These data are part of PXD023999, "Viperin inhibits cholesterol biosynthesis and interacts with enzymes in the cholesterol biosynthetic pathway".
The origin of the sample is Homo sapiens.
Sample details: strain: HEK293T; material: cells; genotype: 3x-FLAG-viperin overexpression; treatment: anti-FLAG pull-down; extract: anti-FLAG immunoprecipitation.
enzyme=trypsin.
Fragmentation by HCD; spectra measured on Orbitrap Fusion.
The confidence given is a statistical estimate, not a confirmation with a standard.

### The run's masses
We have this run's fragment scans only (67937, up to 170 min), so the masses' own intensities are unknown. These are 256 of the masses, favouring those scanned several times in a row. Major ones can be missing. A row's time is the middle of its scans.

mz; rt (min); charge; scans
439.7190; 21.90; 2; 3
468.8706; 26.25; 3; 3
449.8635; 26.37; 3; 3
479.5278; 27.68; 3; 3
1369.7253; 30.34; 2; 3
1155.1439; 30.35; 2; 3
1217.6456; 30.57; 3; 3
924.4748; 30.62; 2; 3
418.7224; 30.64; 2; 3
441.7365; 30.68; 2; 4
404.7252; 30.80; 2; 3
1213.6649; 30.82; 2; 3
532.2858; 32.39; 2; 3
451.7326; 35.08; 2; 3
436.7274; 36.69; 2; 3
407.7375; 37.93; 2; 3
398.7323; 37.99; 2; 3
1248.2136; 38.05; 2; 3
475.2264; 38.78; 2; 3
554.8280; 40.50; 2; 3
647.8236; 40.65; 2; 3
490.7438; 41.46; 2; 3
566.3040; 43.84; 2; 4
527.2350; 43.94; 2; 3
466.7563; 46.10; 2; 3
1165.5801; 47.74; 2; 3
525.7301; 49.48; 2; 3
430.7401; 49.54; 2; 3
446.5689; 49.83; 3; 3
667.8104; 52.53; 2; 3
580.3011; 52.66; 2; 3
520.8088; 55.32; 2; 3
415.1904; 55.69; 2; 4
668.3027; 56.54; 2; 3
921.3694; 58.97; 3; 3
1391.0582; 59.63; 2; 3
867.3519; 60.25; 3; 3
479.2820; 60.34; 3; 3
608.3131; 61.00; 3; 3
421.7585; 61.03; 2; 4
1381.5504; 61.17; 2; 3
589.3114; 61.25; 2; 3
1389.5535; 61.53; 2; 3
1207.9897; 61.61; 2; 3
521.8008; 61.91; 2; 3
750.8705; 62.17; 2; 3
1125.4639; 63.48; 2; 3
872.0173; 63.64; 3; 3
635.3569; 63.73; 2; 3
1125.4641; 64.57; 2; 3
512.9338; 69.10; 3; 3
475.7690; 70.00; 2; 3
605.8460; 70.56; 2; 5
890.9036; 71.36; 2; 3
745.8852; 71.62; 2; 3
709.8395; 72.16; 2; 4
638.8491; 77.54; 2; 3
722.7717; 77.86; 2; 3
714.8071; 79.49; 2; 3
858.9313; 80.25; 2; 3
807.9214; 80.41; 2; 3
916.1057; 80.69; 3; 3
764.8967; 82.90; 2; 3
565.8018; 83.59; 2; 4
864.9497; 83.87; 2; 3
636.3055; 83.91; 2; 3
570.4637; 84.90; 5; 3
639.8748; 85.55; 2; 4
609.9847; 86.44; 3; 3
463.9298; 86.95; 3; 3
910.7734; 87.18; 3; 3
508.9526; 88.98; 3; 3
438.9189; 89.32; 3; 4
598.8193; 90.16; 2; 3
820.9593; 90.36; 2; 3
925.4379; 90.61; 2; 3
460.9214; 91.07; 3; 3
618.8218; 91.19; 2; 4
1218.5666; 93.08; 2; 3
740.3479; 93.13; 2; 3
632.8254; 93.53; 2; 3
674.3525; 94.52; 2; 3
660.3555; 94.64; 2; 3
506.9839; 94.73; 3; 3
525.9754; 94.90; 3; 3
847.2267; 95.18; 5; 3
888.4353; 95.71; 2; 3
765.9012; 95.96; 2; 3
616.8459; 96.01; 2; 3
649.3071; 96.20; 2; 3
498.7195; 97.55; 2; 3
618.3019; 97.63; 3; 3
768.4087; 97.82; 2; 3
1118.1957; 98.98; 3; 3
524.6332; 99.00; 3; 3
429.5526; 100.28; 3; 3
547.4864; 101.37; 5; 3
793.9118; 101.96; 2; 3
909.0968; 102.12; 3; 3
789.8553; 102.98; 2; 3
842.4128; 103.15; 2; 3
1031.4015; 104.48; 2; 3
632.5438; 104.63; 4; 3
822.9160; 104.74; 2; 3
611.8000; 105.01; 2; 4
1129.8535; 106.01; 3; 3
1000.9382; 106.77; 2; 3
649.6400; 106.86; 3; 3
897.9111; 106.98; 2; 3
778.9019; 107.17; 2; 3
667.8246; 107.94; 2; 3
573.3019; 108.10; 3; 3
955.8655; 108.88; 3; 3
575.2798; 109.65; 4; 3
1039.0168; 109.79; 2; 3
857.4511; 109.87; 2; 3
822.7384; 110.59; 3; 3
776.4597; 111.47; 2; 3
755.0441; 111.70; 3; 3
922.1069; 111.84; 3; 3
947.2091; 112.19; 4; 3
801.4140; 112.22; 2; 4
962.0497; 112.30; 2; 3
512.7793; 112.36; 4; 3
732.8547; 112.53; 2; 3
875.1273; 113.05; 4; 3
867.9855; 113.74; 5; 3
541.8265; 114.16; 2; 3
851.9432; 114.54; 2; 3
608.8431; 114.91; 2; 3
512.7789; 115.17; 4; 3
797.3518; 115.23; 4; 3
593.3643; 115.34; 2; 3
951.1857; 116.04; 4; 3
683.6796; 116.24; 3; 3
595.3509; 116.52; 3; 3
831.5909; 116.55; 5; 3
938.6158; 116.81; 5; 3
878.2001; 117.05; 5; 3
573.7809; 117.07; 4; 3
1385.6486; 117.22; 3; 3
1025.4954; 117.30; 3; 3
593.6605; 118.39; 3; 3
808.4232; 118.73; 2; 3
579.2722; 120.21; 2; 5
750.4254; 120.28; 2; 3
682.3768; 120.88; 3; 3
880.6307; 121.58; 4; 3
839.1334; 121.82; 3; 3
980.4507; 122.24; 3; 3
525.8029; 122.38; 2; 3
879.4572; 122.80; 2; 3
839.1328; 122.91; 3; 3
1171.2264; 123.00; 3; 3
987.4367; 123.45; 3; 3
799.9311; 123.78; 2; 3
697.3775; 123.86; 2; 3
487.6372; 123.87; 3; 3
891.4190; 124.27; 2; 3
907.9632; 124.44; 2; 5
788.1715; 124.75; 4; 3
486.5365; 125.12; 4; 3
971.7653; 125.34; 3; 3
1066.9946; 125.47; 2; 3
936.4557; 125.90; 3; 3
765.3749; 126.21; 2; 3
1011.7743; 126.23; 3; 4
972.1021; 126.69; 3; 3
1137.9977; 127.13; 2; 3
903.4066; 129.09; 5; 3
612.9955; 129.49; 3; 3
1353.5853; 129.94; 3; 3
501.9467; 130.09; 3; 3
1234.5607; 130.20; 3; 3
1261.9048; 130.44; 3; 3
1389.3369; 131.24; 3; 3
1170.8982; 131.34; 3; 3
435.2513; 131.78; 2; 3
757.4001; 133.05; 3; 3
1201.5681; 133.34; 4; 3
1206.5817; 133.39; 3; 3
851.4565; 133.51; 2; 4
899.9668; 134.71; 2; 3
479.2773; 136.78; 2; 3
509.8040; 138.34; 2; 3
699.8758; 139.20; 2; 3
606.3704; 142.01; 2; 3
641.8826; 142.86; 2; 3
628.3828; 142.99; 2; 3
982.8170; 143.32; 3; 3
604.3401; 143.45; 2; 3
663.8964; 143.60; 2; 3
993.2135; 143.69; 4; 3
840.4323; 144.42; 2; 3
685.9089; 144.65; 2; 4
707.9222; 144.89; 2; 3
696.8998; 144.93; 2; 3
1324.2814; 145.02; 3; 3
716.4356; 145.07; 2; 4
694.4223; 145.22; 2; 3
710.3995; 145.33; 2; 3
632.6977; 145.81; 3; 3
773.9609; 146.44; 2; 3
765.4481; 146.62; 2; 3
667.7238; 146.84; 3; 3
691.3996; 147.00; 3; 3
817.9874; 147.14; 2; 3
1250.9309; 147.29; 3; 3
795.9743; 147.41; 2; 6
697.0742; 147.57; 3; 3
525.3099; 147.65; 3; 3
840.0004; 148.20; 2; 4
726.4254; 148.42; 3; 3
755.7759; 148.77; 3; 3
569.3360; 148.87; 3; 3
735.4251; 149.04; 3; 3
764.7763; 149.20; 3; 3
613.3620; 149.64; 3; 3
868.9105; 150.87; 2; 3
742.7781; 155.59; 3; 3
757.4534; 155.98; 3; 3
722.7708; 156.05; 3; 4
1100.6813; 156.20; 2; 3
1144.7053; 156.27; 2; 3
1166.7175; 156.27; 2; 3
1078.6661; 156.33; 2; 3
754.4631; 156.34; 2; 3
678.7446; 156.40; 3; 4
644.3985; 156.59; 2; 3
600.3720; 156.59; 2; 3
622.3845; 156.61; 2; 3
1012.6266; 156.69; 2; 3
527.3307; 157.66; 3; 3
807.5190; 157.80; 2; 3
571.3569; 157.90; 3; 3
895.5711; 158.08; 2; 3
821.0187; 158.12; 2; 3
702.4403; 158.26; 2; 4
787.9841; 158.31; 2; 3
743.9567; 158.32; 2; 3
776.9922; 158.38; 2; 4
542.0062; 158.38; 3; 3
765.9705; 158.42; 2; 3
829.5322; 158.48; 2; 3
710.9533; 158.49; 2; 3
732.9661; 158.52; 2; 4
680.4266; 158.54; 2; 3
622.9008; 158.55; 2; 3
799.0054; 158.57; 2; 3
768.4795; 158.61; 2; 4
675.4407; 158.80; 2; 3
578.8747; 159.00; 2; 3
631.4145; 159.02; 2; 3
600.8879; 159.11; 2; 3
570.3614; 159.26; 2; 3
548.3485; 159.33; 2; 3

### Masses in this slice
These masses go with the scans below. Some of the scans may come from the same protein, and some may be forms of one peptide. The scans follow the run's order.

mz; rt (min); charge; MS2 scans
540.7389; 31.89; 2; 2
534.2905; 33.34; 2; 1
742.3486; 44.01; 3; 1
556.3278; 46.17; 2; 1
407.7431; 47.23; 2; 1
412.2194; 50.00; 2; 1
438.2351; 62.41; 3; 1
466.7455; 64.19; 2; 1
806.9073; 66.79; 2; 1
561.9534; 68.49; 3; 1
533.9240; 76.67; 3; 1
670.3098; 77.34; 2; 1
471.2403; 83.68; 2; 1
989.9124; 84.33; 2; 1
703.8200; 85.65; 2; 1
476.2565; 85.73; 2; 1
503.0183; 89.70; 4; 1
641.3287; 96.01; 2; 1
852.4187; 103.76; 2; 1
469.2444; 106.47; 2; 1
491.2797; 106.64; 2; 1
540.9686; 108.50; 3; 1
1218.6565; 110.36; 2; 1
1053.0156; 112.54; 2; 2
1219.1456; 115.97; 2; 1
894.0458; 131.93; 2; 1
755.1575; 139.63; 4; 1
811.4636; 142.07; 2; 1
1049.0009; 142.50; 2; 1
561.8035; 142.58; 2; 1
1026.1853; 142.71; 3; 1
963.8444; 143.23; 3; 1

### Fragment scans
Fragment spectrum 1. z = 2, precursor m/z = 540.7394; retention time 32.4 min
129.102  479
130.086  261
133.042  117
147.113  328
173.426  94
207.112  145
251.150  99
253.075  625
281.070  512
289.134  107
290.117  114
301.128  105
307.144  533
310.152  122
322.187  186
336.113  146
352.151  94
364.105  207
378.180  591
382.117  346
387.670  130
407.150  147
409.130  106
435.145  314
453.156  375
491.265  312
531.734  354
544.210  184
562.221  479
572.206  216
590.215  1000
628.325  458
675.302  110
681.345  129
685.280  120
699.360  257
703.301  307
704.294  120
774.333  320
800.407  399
Peptide call: (ac)-MASEELAC(cam)K 99%
Peak assignments: 147.11: y1 +K, 307.14: y2 +C(cam), 378.18: y3 +A, 491.27: y4 +L, 590.22: b5, 703.30: b6 +L, 774.33: b7 +A, 129.10: y1-18, 130.09: y1-17, 289.13: y2-18, 290.12: y2-17, 572.21: b5-18, 685.28: b6-18, 562.22: a5, 675.30: a6, 531.73: parent-18^2, 133.04: Imm-C(cam)

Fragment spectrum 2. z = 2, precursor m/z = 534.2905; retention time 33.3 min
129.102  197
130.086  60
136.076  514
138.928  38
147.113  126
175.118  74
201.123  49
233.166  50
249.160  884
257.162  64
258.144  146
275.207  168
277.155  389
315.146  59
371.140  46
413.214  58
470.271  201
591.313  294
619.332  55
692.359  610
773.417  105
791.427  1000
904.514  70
Peptide call: YIVTGSGDKK 99%
Peak assignments: 147.11: y1 +K, 275.21: y2 +K, 591.31: y6, 692.36: y7 +T, 791.43: y8 +V, 904.51: y9 +I, 277.16: b2 +YI, 129.10: y1-18, 130.09: y1-17, 773.42: y8-18, 249.16: a2, 201.12: int VT, 258.14: int VTG, 136.08: Imm-Y

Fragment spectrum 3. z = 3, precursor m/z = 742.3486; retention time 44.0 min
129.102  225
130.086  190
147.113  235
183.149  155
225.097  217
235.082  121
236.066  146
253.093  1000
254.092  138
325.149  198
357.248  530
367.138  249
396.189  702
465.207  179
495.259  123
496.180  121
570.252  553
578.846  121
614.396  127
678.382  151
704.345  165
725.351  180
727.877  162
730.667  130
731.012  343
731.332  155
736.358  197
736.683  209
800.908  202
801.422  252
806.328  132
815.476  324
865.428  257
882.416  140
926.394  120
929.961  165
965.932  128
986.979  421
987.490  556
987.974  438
Peptide call: DHNEEEGEETGLRDEKPIK 90%
Peak assignments: 147.11: y1 +K, 357.25: y3 +PI, 614.40: y5 +EK, 578.85: y10^2, 800.91: y14^2, 865.43: y15^2 +E, 929.96: y16^2 +E, 986.98: y17^2 +N, 253.09: b2 +DH, 367.14: b3 +N, 496.18: b4 +E, 806.33: b14^2, 129.10: y1-18, 130.09: y1-17, 727.88: y13-17^2, 235.08: b2-18, 926.39: b16-17^2, 225.10: a2, 736.36: parent-18^3, 736.68: parent-17^3

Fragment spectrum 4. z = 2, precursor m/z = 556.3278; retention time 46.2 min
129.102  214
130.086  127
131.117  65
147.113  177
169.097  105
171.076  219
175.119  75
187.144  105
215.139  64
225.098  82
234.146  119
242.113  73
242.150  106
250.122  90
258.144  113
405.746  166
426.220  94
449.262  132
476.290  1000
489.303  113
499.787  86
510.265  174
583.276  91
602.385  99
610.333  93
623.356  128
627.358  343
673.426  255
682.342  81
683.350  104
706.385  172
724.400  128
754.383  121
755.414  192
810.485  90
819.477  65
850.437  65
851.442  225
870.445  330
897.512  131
Peptide call: LTSHAITLQK 99%
Peak assignments: 147.11: y1 +K, 489.30: y4 +TLQ, 602.39: y5 +I, 673.43: y6 +A, 810.49: y7 +H, 405.75: y7^2, 897.51: y8 +S, 449.26: y8^2, 499.79: y9^2 +T, 215.14: b2 +LT, 510.27: b5 +SHA, 623.36: b6 +I, 724.40: b7 +T, 129.10: y1-18, 130.09: y1-17, 258.14: y2-17, 706.39: b7-18, 819.48: b8-18, 187.14: a2

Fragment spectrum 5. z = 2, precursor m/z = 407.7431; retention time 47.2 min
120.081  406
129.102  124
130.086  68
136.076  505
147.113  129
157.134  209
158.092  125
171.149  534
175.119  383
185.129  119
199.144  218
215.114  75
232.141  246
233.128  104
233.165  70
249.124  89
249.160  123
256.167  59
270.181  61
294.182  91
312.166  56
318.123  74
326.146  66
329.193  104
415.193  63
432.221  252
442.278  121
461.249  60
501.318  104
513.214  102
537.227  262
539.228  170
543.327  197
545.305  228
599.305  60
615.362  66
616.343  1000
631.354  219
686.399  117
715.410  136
Peptide call: VVALAEGR 99%
Peak assignments: 175.12: y1 +R, 232.14: y2 +G, 432.22: y4 +AE, 545.31: y5 +L, 616.34: y6 +A, 715.41: y7 +V, 199.14: b2 +VV, 270.18: b3 +A, 158.09: y1-17, 215.11: y2-17, 415.19: y4-17, 171.15: a2, 157.13: int AL-28, 185.13: int AL, 256.17: int ALA

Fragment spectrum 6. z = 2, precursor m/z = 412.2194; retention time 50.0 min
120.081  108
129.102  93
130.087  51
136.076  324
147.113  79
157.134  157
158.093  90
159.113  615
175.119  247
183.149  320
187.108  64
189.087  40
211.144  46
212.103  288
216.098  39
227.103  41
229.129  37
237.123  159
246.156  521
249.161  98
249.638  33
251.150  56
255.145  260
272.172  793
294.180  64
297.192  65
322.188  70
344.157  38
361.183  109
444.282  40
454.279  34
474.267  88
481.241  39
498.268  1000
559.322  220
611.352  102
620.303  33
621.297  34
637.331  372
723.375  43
Peptide call: SVYIDAR 90%
Peak assignments: 175.12: y1 +R, 246.16: y2 +A, 361.18: y3 +D, 474.27: y4 +I, 637.33: y5 +Y, 187.11: b2 +SV, 158.09: y1-17, 229.13: y2-17, 344.16: y3-17, 620.30: y5-17, 159.11: a2, 136.08: Imm-Y

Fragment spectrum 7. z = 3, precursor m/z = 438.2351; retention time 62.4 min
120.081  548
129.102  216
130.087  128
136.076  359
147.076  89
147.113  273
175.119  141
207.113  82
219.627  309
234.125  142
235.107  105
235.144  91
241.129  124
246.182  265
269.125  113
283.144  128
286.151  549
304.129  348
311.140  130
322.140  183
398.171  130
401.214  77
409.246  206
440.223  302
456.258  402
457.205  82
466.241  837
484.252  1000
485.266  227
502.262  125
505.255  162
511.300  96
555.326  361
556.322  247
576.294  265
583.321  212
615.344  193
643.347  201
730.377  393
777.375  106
Peptide call: REPTVSSFYVK 99%
Peak assignments: 147.11: y1 +K, 246.18: y2 +V, 409.25: y3 +Y, 643.35: y5 +SF, 730.38: y6 +S, 286.15: b2 +RE, 484.25: b4 +PT, 583.32: b5 +V, 129.10: y1-18, 130.09: y1-17, 269.13: b2-17, 466.24: b4-18, 456.26: a4, 555.33: a5, 207.11: int SF-28, 235.11: int SF, 283.14: int FY-28, 304.13: int SSF-18, 311.14: int FY, 322.14: int SSF, 398.17: int SFY, 120.08: Imm-F, 136.08: Imm-Y

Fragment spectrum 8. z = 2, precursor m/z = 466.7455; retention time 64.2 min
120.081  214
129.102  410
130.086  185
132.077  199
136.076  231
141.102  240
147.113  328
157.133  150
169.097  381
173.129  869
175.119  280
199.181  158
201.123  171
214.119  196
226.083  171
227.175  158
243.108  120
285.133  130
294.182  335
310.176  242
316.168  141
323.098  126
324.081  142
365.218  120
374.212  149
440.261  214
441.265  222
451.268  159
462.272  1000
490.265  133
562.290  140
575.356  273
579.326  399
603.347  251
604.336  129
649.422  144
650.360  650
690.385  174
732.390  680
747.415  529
Peptide call: NQDIPAFK 99%
Peak assignments: 147.11: y1 +K, 294.18: y2 +F, 365.22: y3 +A, 462.27: y4 +P, 575.36: y5 +I, 690.39: y6 +D, 243.11: b2 +NQ, 129.10: y1-18, 130.09: y1-17, 226.08: b2-17, 316.17: int PAF, 120.08: Imm-F

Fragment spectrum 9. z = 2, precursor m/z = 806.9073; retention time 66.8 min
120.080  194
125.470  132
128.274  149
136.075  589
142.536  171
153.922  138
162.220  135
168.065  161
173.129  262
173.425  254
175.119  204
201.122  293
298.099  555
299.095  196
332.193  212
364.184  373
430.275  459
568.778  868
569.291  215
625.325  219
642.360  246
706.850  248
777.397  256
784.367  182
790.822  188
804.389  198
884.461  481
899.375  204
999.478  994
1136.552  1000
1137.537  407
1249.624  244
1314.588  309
Peptide call: SIYLHDQNPDAALR 99%
Peak assignments: 175.12: y1 +R, 430.28: y4 +AAL, 642.36: y6 +PD, 884.46: y8 +QN, 999.48: y9 +D, 1136.55: y10 +H, 568.78: y10^2, 1249.62: y11 +L, 625.33: y11^2, 706.85: y12^2 +Y, 201.12: b2 +SI, 364.18: b3 +Y, 173.13: a2, 136.08: Imm-Y

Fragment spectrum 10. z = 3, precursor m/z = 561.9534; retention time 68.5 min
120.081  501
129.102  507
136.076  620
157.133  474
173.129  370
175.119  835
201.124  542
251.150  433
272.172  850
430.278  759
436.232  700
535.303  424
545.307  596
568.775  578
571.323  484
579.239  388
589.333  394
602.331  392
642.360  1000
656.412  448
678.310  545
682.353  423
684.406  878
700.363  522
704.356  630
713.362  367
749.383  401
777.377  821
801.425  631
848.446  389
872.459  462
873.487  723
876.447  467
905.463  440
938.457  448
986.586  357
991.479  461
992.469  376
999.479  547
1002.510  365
Compared with scan 9, this peptide measures about 71.04 Da heavier. Recurring here: scan 9's y1, y4, y6, y9 and y10^2.
Peptide call: ASIYLHDQNPDAALR 90%
Peak assignments: 175.12: y1 +R, 430.28: y4 +AAL, 545.31: y5 +D, 642.36: y6 +P, 999.48: y9 +DQN, 568.78: y10^2 +H, 136.08: Imm-Y

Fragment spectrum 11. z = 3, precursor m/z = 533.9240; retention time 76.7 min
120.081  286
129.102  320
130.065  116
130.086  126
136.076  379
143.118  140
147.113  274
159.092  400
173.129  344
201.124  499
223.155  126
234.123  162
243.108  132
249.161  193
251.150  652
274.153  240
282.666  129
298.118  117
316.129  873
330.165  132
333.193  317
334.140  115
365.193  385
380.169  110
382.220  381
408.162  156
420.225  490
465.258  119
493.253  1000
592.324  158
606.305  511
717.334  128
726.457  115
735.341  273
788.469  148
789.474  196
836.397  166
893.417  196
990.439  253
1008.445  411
Peptide call: LHNQVN(deam)GTEWSWK 99%
Peak assignments: 147.11: y1 +K, 333.19: y2 +W, 420.23: y3 +S, 606.31: y4 +W, 735.34: y5 +E, 836.40: y6 +T, 893.42: y7 +G, 1008.45: y8 +N(deam), 251.15: b2 +LH, 365.19: b3 +N, 493.25: b4 +Q, 592.32: b5 +V, 129.10: y1-18, 130.09: y1-17, 717.33: y5-18, 990.44: y8-18, 223.16: a2, 465.26: a4, 243.11: int NQ, 298.12: int EW-18, 316.13: int EW, 380.17: int HNQ, 159.09: Imm-W

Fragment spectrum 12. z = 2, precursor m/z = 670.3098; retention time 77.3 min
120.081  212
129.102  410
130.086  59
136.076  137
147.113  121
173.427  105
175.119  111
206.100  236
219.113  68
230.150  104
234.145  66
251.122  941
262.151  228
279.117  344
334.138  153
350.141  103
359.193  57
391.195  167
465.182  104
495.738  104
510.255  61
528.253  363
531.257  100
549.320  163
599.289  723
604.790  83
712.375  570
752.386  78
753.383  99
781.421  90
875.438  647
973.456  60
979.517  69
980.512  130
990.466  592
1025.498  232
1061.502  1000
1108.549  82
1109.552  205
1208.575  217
Peptide call: MFADYLAHESR 99%
Peak assignments: 175.12: y1 +R, 262.15: y2 +S, 391.20: y3 +E, 528.25: y4 +H, 599.29: y5 +A, 712.38: y6 +L, 875.44: y7 +Y, 990.47: y8 +D, 495.74: y8^2, 1061.50: y9 +A, 531.26: y9^2, 1208.58: y10 +F, 604.79: y10^2, 279.12: b2 +MF, 465.18: b4 +AD, 251.12: a2, 219.11: int FA, 334.14: int FAD, 120.08: Imm-F, 136.08: Imm-Y

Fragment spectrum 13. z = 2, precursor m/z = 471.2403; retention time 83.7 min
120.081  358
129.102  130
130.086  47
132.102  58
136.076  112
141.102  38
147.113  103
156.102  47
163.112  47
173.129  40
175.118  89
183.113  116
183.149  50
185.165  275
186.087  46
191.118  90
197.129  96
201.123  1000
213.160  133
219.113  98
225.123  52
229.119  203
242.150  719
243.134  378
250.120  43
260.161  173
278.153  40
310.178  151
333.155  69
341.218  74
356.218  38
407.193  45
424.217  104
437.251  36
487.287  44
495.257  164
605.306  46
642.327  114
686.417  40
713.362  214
Peptide call: DLAFANYK 99%
Peak assignments: 147.11: y1 +K, 310.18: y2 +Y, 424.22: y3 +N, 495.26: y4 +A, 642.33: y5 +F, 713.36: y6 +A, 229.12: b2 +DL, 129.10: y1-18, 130.09: y1-17, 407.19: y3-17, 201.12: a2, 186.09: int AN, 191.12: int AF-28, 219.11: int AF, 333.16: int FAN, 120.08: Imm-F, 136.08: Imm-Y

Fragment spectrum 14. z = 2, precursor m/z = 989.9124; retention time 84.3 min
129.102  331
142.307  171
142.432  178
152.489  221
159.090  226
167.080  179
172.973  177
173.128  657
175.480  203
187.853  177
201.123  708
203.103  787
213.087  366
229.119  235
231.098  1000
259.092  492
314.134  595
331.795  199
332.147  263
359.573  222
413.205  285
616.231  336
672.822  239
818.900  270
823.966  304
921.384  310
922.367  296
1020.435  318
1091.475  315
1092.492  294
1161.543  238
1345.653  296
Peptide call: no reliable match

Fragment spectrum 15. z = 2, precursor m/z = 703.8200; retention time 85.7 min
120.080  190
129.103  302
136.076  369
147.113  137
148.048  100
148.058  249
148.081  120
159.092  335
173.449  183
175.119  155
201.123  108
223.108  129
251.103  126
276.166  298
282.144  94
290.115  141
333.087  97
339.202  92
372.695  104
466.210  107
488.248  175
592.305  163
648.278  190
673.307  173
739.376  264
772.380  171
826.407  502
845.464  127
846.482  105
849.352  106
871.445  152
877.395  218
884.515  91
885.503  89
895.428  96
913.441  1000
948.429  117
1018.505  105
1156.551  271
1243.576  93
Peptide call: YSGWSSFTTGASR 99%
Peak assignments: 175.12: y1 +R, 592.31: y6, 739.38: y7 +F, 826.41: y8 +S, 913.44: y9 +S, 1156.55: y11 +GW, 1243.58: y12 +S, 251.10: b2 +YS, 895.43: y9-18, 290.12: b3-18, 223.11: a2, 120.08: Imm-F, 136.08: Imm-Y, 159.09: Imm-W

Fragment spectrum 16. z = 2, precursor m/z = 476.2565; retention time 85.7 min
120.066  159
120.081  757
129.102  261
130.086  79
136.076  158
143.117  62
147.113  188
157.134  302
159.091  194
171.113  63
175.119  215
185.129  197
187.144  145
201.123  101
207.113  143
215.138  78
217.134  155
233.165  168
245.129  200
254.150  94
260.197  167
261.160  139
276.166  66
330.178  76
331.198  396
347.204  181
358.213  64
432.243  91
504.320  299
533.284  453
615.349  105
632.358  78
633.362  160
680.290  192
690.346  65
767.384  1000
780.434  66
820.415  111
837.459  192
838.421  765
Peptide call: IASFWATR 99%
Peak assignments: 175.12: y1 +R, 276.17: y2 +T, 347.20: y3 +A, 533.28: y4 +W, 767.38: y6 +SF, 838.42: y7 +A, 185.13: b2 +IA, 330.18: y3-17, 820.42: y7-18, 254.15: b3-18, 157.13: a2, 120.08: Imm-F, 159.09: Imm-W

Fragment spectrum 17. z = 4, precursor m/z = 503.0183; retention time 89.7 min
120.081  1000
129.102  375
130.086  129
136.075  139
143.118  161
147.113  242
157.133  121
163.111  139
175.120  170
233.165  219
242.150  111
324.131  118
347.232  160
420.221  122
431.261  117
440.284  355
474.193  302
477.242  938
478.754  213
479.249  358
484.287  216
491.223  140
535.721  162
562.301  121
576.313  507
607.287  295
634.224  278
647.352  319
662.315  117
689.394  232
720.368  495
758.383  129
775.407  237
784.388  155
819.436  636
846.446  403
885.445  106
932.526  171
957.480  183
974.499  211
Peptide call: IKEEFQFLQAQYHSLK 90%
Peak assignments: 147.11: y1 +K, 347.23: y3 +SL, 484.29: y4 +H, 846.45: y7 +AQY, 974.50: y8 +Q, 647.35: b5, 775.41: b6 +Q, 129.10: y1-18, 130.09: y1-17, 957.48: y8-17, 478.75: y8-18^2, 479.25: y8-17^2, 758.38: b6-17, 491.22: int QAQY, 120.08: Imm-F, 136.08: Imm-Y

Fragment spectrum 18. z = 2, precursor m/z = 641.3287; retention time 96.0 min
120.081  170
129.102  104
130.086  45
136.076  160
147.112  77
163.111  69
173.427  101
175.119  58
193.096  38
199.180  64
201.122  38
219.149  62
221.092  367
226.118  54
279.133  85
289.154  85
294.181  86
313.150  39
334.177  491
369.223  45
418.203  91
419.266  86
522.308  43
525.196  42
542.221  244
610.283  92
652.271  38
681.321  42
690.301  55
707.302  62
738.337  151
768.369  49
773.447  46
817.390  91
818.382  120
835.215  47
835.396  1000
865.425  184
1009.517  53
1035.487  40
Peptide call: YGLIPGASNDFK 99%
Peak assignments: 147.11: y1 +K, 294.18: y2 +F, 610.28: y5 +SND, 681.32: y6 +A, 738.34: y7 +G, 835.40: y8 +P, 418.20: y8^2, 221.09: b2 +YG, 334.18: b3 +L, 129.10: y1-18, 130.09: y1-17, 817.39: y8-18, 193.10: a2, 226.12: int PGA, 313.15: int PGAS, 542.22: int PGASND, 120.08: Imm-F, 136.08: Imm-Y

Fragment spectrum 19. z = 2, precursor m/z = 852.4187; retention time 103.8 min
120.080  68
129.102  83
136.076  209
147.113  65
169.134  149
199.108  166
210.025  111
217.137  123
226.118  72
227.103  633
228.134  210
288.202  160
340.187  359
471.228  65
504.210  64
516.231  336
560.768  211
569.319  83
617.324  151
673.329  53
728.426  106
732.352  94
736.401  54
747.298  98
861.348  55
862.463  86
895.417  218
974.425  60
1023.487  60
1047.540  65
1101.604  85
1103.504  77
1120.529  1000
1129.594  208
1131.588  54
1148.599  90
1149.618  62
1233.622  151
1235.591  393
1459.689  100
Peptide call: LMPELPQYDQDNLK 99%
Peak assignments: 147.11: y1 +K, 617.32: y5, 732.35: y6 +D, 895.42: y7 +Y, 1023.49: y8 +Q, 1120.53: y9 +P, 560.77: y9^2, 1233.62: y10 +L, 1459.69: y12 +PE, 471.23: b4, 129.10: y1-18, 1103.50: y9-17, 217.14: a2, 340.19: int PEL, 504.21: int PQYD, 747.30: int PQYDQD, 136.08: Imm-Y

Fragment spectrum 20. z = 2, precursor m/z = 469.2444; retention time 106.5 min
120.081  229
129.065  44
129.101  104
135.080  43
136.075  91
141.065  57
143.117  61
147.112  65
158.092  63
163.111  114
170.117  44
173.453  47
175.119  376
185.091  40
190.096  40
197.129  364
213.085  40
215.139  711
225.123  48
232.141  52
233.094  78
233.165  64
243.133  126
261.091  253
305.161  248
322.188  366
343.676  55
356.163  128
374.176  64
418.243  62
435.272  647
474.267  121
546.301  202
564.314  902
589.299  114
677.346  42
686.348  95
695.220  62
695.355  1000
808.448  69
Peptide call: ELMEIFR 99%
Peak assignments: 175.12: y1 +R, 322.19: y2 +F, 435.27: y3 +I, 564.31: y4 +E, 695.36: y5 +M, 243.13: b2 +EL, 374.18: b3 +M, 158.09: y1-17, 305.16: y2-17, 418.24: y3-17, 546.30: y4-18, 677.35: y5-18, 225.12: b2-18, 356.16: b3-18, 215.14: a2, 233.09: int ME-28, 261.09: int ME, 120.08: Imm-F

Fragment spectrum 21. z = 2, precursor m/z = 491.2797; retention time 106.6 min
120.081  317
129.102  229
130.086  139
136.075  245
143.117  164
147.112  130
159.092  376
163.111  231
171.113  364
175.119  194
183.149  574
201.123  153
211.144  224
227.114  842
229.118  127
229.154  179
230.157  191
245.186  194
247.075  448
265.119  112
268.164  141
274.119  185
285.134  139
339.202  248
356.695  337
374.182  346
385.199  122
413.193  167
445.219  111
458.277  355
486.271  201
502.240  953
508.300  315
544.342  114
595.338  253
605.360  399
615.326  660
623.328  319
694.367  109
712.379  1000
Peptide call: LGVPLGAFHA 99%
Peak assignments: 227.11: y2 +HA, 374.18: y3 +F, 445.22: y4 +A, 502.24: y5 +G, 615.33: y6 +L, 712.38: y7 +P, 356.70: y7^2, 171.11: b2 +LG, 143.12: a2, 183.15: int PL-28, 211.14: int PL, 268.16: int PLG, 285.13: int FH, 339.20: int PLGA, 413.19: int GAFH, 486.27: int PLGAF, 623.33: int PLGAFH, 120.08: Imm-F

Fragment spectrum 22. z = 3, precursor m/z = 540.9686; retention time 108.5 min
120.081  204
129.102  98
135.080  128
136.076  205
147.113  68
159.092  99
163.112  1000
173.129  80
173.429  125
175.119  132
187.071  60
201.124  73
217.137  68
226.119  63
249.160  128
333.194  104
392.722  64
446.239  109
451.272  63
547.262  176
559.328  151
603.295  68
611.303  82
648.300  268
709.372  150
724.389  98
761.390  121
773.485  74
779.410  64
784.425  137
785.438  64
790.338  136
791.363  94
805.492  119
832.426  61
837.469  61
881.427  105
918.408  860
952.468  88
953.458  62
Peptide call: SLLHC(cam)LLPQLSSPR 99%
Peak assignments: 175.12: y1 +R, 446.24: y4 +SSP, 559.33: y5 +L, 784.43: y7 +PQ, 392.72: y7^2, 201.12: b2 +SL, 451.27: b4 +LH, 611.30: b5 +C(cam), 724.39: b6 +L, 837.47: b7 +L, 217.14: b4-18^2, 173.13: a2

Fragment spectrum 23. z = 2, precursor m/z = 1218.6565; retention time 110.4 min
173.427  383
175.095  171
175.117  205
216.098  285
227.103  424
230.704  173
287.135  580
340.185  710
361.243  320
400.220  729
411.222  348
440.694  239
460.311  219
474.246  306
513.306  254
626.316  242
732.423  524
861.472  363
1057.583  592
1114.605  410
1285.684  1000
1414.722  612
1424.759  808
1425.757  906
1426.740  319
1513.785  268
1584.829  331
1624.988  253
Peptide call: IITGGAPELAVEGNGPVESNAVLTK 90%
Peak assignments: 361.24: y3 +LTK, 460.31: y4 +V, 732.42: y7 +SNA, 861.47: y8 +E, 1057.58: y10 +PV, 1114.61: y11 +G, 1285.68: y13 +GN, 1414.72: y14 +E, 1513.79: y15 +V, 1584.83: y16 +A, 513.31: b6, 216.10: int TGG, 227.10: int PE, 287.14: int TGGA, 340.19: int PEL, 411.22: int APEL

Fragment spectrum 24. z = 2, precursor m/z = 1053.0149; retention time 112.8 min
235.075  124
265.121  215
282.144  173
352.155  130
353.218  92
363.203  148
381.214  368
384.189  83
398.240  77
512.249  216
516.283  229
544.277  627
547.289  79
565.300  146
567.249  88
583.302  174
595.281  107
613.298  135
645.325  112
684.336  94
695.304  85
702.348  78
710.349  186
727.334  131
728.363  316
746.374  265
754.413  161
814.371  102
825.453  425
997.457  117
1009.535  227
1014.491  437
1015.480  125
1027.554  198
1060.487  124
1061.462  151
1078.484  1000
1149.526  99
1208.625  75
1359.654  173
Peptide call: TTPPSVYPLAPGSAAQTNSM(ox)V 90%
Peak assignments: 265.12: y2 +M(ox)V, 352.16: y3 +S, 567.25: y5 +TN, 695.30: y6 +Q, 1078.48: y11, 1149.53: y12 +A, 1359.65: y14 +PL, 583.30: b6, 746.37: b7 +Y, 1027.55: b10 +PLA, 702.35: y7-64, 1014.49: y11-64, 1060.49: y11-18, 1061.46: y11-17, 282.14: b3-18, 565.30: b6-18, 728.36: b7-18, 1009.54: b10-18, 235.08: int SM(ox), 381.21: int PPSV, 384.19: int PGSAA, 512.25: int PGSAAQ, 544.28: int PPSVY

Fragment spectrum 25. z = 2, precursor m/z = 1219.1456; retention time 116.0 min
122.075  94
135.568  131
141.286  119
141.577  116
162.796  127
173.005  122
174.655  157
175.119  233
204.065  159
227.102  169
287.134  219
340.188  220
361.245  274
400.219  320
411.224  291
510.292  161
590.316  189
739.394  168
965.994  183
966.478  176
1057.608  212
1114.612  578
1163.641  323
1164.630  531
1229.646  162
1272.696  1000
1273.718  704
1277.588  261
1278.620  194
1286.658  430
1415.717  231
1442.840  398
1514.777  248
Relative to scan 23, the neutral mass is about 0.98 Da heavier. Recurring here: scan 23's y3 and y11. Shifted by that mass: that scan's y13 to 1286.66, y14 to 1415.72, y15 to 1514.78.
Peptide call: IITGGAPELAVEGN(deam)GPVESNAVLTK 90%
Peak assignments: 361.25: y3 +LTK, 1057.61: y10, 1114.61: y11 +G, 1229.65: y12 +N(deam), 1286.66: y13 +G, 1415.72: y14 +E, 1514.78: y15 +V, 739.39: b8, 287.13: int TGGA, 340.19: int PEL, 411.22: int APEL, 510.29: int PELAV

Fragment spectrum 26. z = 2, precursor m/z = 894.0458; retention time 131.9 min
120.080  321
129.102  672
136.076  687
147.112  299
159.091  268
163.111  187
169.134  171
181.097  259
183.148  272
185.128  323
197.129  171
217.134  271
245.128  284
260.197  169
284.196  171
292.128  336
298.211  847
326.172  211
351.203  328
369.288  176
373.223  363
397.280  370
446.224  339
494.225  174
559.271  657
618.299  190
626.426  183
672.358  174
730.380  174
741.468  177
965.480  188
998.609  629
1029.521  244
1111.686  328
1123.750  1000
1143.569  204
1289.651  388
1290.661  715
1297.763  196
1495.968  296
Peptide call: YQPFKPLSIGGIIILK 90%
Peak assignments: 147.11: y1 +K, 260.20: y2 +L, 1123.75: y11, 626.43: y12^2 +K, 1495.97: y14 +PF, 292.13: b2 +YQ, 129.10: y1-18, 284.20: int GII, 373.22: int PFK, 120.08: Imm-F, 136.08: Imm-Y
Likely interfering peptide: ALIVVPYAEGVIPDEAK, charge 2, m/z 892.50; its peaks: 185.13: b2, 298.21: b3, 397.28: b4, 559.27: y5, 672.36: y6

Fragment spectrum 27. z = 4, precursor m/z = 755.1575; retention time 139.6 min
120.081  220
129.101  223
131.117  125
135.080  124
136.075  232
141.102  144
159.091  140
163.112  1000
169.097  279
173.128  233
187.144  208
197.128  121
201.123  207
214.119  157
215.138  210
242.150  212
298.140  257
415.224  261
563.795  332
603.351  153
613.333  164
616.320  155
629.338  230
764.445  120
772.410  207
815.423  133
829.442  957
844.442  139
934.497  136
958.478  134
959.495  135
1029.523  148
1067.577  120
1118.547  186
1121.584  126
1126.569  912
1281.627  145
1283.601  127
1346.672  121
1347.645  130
Peptide call: LTEEQIEALLHTVTSILPAEPEAEQKK 60%
Peak assignments: 603.35: y5, 829.44: y7 +PE, 415.22: y7^2, 958.48: y8 +E, 1029.52: y9 +A, 1126.57: y10 +P, 563.80: y10^2, 215.14: b2 +LT, 129.10: y1-18, 197.13: b2-18, 187.14: a2, 298.14: int PAE

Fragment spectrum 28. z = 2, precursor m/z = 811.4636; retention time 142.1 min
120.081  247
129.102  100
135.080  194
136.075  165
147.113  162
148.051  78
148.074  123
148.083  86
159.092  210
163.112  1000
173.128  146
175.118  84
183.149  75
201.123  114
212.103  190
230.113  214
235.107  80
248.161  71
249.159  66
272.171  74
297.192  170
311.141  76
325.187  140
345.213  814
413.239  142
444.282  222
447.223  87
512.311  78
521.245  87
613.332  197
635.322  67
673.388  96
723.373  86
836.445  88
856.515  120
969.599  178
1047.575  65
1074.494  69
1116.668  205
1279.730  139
Peptide call: AGTIYFLADLLVPTK 99%
Peak assignments: 147.11: y1 +K, 248.16: y2 +T, 345.21: y3 +P, 444.28: y4 +V, 856.52: y8, 969.60: y9 +L, 1116.67: y10 +F, 1279.73: y11 +Y, 230.11: b3 +AGT, 129.10: y1-18, 212.10: b3-18, 325.19: b4-18, 635.32: b6-18, 311.14: int YF, 413.24: int LADL, 447.22: int FLAD, 120.08: Imm-F, 136.08: Imm-Y

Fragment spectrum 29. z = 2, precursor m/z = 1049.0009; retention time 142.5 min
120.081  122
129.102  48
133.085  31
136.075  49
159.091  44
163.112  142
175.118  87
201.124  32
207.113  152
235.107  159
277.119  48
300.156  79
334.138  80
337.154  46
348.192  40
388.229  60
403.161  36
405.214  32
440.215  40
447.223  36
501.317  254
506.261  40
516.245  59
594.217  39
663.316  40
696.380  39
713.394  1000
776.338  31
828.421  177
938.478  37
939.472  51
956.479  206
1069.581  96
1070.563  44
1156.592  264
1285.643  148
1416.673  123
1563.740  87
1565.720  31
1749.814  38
Peptide call: SFIGEFMESLQDPDLNVR 99%
Peak assignments: 175.12: y1 +R, 388.23: y3 +NV, 501.32: y4 +L, 713.39: y6 +PD, 828.42: y7 +D, 956.48: y8 +Q, 1069.58: y9 +L, 1156.59: y10 +S, 1285.64: y11 +E, 1416.67: y12 +M, 1563.74: y13 +F, 1749.81: y15 +GE, 235.11: b2 +SF, 348.19: b3 +I, 405.21: b4 +G, 696.38: y6-17, 938.48: y8-18, 516.25: b5-18, 663.32: b6-18, 207.11: a2, 201.12: int SL, 277.12: int EF, 300.16: int IGE, 334.14: int GEF, 440.22: int PDLN, 447.22: int FIGE, 120.08: Imm-F

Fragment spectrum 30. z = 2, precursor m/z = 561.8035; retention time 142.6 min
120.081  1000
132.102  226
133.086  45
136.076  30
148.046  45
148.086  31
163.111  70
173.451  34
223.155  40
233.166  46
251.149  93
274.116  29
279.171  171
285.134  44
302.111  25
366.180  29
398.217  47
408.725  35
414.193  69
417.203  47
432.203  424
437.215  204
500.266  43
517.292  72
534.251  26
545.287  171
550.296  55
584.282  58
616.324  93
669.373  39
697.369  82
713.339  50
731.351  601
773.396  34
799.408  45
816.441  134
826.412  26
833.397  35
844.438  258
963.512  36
Peptide call: FFHLADLFL 99%
Peak assignments: 132.10: y1 +L, 279.17: y2 +F, 432.20: b3 +FFH, 545.29: b4 +L, 616.32: b5 +A, 731.35: b6 +D, 366.18: b6^2, 844.44: b7 +L, 414.19: b3-18, 713.34: b6-18, 517.29: a4, 816.44: a7, 223.16: int HL-28, 251.15: int HL, 285.13: int FH, 398.22: int FHL, 437.22: int HLAD, 120.08: Imm-F

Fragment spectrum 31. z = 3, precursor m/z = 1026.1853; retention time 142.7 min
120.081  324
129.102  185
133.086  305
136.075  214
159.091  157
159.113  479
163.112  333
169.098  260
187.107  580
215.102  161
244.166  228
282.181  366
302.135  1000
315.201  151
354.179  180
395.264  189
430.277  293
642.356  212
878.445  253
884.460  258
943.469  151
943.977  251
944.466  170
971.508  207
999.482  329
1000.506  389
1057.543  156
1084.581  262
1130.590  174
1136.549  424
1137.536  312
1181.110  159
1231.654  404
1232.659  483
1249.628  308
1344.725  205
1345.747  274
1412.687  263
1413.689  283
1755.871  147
Relative to scan 10, the neutral mass is about 1392.70 Da heavier. The peaks in common include scan 10's y4, y6 and y9.
Peptide call: SVDVTNTTFLLMAASIYLHDQNPDAALR 90%
Peak assignments: 430.28: y4, 642.36: y6 +PD, 884.46: y8 +QN, 999.48: y9 +D, 1136.55: y10 +H, 1249.63: y11 +L, 1412.69: y12 +Y, 943.47: y17^2, 187.11: b2 +SV, 302.14: b3 +D, 169.10: b2-18, 159.11: a2, 215.10: int VD, 120.08: Imm-F, 136.08: Imm-Y, 943.98: y17^2 isotope, 1413.69: y12 isotope

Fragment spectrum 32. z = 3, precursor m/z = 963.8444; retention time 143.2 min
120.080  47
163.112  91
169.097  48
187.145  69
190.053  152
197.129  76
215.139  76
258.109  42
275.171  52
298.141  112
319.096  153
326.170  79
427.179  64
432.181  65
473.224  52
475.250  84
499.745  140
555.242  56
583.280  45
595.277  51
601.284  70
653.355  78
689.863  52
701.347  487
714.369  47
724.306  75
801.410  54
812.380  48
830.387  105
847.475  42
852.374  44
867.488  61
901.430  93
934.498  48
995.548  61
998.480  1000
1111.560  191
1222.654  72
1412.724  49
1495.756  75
Peptide call: LTEEQIEALLHTVTSILPAEPEAEQK 99%
Peak assignments: 275.17: y2 +QK, 475.25: y4 +AE, 701.35: y6 +PE, 830.39: y7 +E, 901.43: y8 +A, 998.48: y9 +P, 499.75: y9^2, 1111.56: y10 +L, 1412.72: y13 +TSI, 215.14: b2 +LT, 473.22: b4 +EE, 601.28: b5 +Q, 714.37: b6 +I, 689.86: b12^2, 812.38: y7-18, 197.13: b2-18, 326.17: b3-18, 583.28: b5-18, 187.15: a2, 169.10: int PA, 258.11: int EQ, 298.14: int PAE, 555.24: int PEAEQ

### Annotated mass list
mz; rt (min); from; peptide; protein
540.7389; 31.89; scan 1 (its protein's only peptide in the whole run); (ac)-MASEELAC(cam)K; EFHD1 (rests on one peptide)
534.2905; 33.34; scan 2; YIVTGSGDKK; TLE4 (or a close relative)
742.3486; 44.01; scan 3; DHNEEEGEETGLRDEKPIK; LRRFIP1
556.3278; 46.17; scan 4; LTSHAITLQK; MLXIP
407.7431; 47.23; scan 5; VVALAEGR; ARFGAP1
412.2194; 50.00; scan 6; SVYIDAR; -
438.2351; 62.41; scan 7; REPTVSSFYVK; NOC4L
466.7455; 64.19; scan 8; NQDIPAFK; XPO1
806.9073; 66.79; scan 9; SIYLHDQNPDAALR; COPE
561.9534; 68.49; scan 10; ASIYLHDQNPDAALR; COPE
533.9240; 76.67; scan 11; LHNQVN(deam)GTEWSWK; XPO1
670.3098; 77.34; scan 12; MFADYLAHESR; COPE
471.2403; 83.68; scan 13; DLAFANYK; COG8
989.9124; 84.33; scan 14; no label; -
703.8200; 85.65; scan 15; YSGWSSFTTGASR; ARFGAP1
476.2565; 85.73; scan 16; IASFWATR; ZBTB10
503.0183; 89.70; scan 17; IKEEFQFLQAQYHSLK; TLE4 (or a close relative)
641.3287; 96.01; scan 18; YGLIPGASNDFK; ZBTB10
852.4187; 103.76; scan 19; LMPELPQYDQDNLK; LTN1
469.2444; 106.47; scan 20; ELMEIFR; CSTF3
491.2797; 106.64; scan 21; LGVPLGAFHA; CAND2
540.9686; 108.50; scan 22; SLLHC(cam)LLPQLSSPR; CAND2
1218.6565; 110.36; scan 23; IITGGAPELAVEGNGPVESNAVLTK; CSTF3
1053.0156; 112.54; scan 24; TTPPSVYPLAPGSAAQTNSM(ox)V; -
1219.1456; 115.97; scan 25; IITGGAPELAVEGN(deam)GPVESNAVLTK; CSTF3
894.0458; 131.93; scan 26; YQPFKPLSIGGIIILK; PSMD1
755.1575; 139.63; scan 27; LTEEQIEALLHTVTSILPAEPEAEQKK (uncertain); CRCP, if the peptide is right
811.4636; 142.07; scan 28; AGTIYFLADLLVPTK; LANCL1
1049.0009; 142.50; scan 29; SFIGEFMESLQDPDLNVR; CAND2
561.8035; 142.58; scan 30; FFHLADLFL; NOC4L
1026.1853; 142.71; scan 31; SVDVTNTTFLLMAASIYLHDQNPDAALR; COPE
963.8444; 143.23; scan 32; LTEEQIEALLHTVTSILPAEPEAEQK; CRCP

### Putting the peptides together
- Scans 2 and 17: 2 peptides of Transducin-like enhancer protein 4 (TLE4, Q04727). These scans cover residues 35-50 and 756-765 of its 773 residues. Each could also come from a close relative.
- Scans 5 and 15: 2 peptides of ADP-ribosylation factor GTPase-activating protein 1 (ARFGAP1, Q8N6T3). These scans cover residues 115-122 and 208-220 of its 406 residues.
- Scans 7 and 30: 2 peptides of Nucleolar complex protein 4 homolog (NOC4L, Q9BVI4). These scans cover residues 222-232 and 347-355 of its 516 residues.
- Scans 8 and 11: 2 peptides of Exportin-1 (XPO1, O14980). These scans cover residues 480-492 and 1005-1012 of its 1071 residues.
- Scans 9, 10, 12 and 31: 4 peptides of Coatomer subunit epsilon (COPE, O14579). These scans cover residues 86-96 and 111-138 of its 308 residues.
- Scans 16 and 18: 2 peptides of Zinc finger and BTB domain-containing protein 10 (ZBTB10, Q96DT7). These scans cover residues 498-505 and 685-696 of its 871 residues.
- Scans 20, 23 and 25: 2 peptides of Cleavage stimulation factor subunit 3 (CSTF3, Q12996). These scans cover residues 638-644 and 658-682 of its 717 residues.
- Scans 21, 22 and 29: 3 peptides of Cullin-associated NEDD8-dissociated protein 2 (CAND2, O75155). These scans cover residues 165-188 and 1011-1028 of its 1236 residues.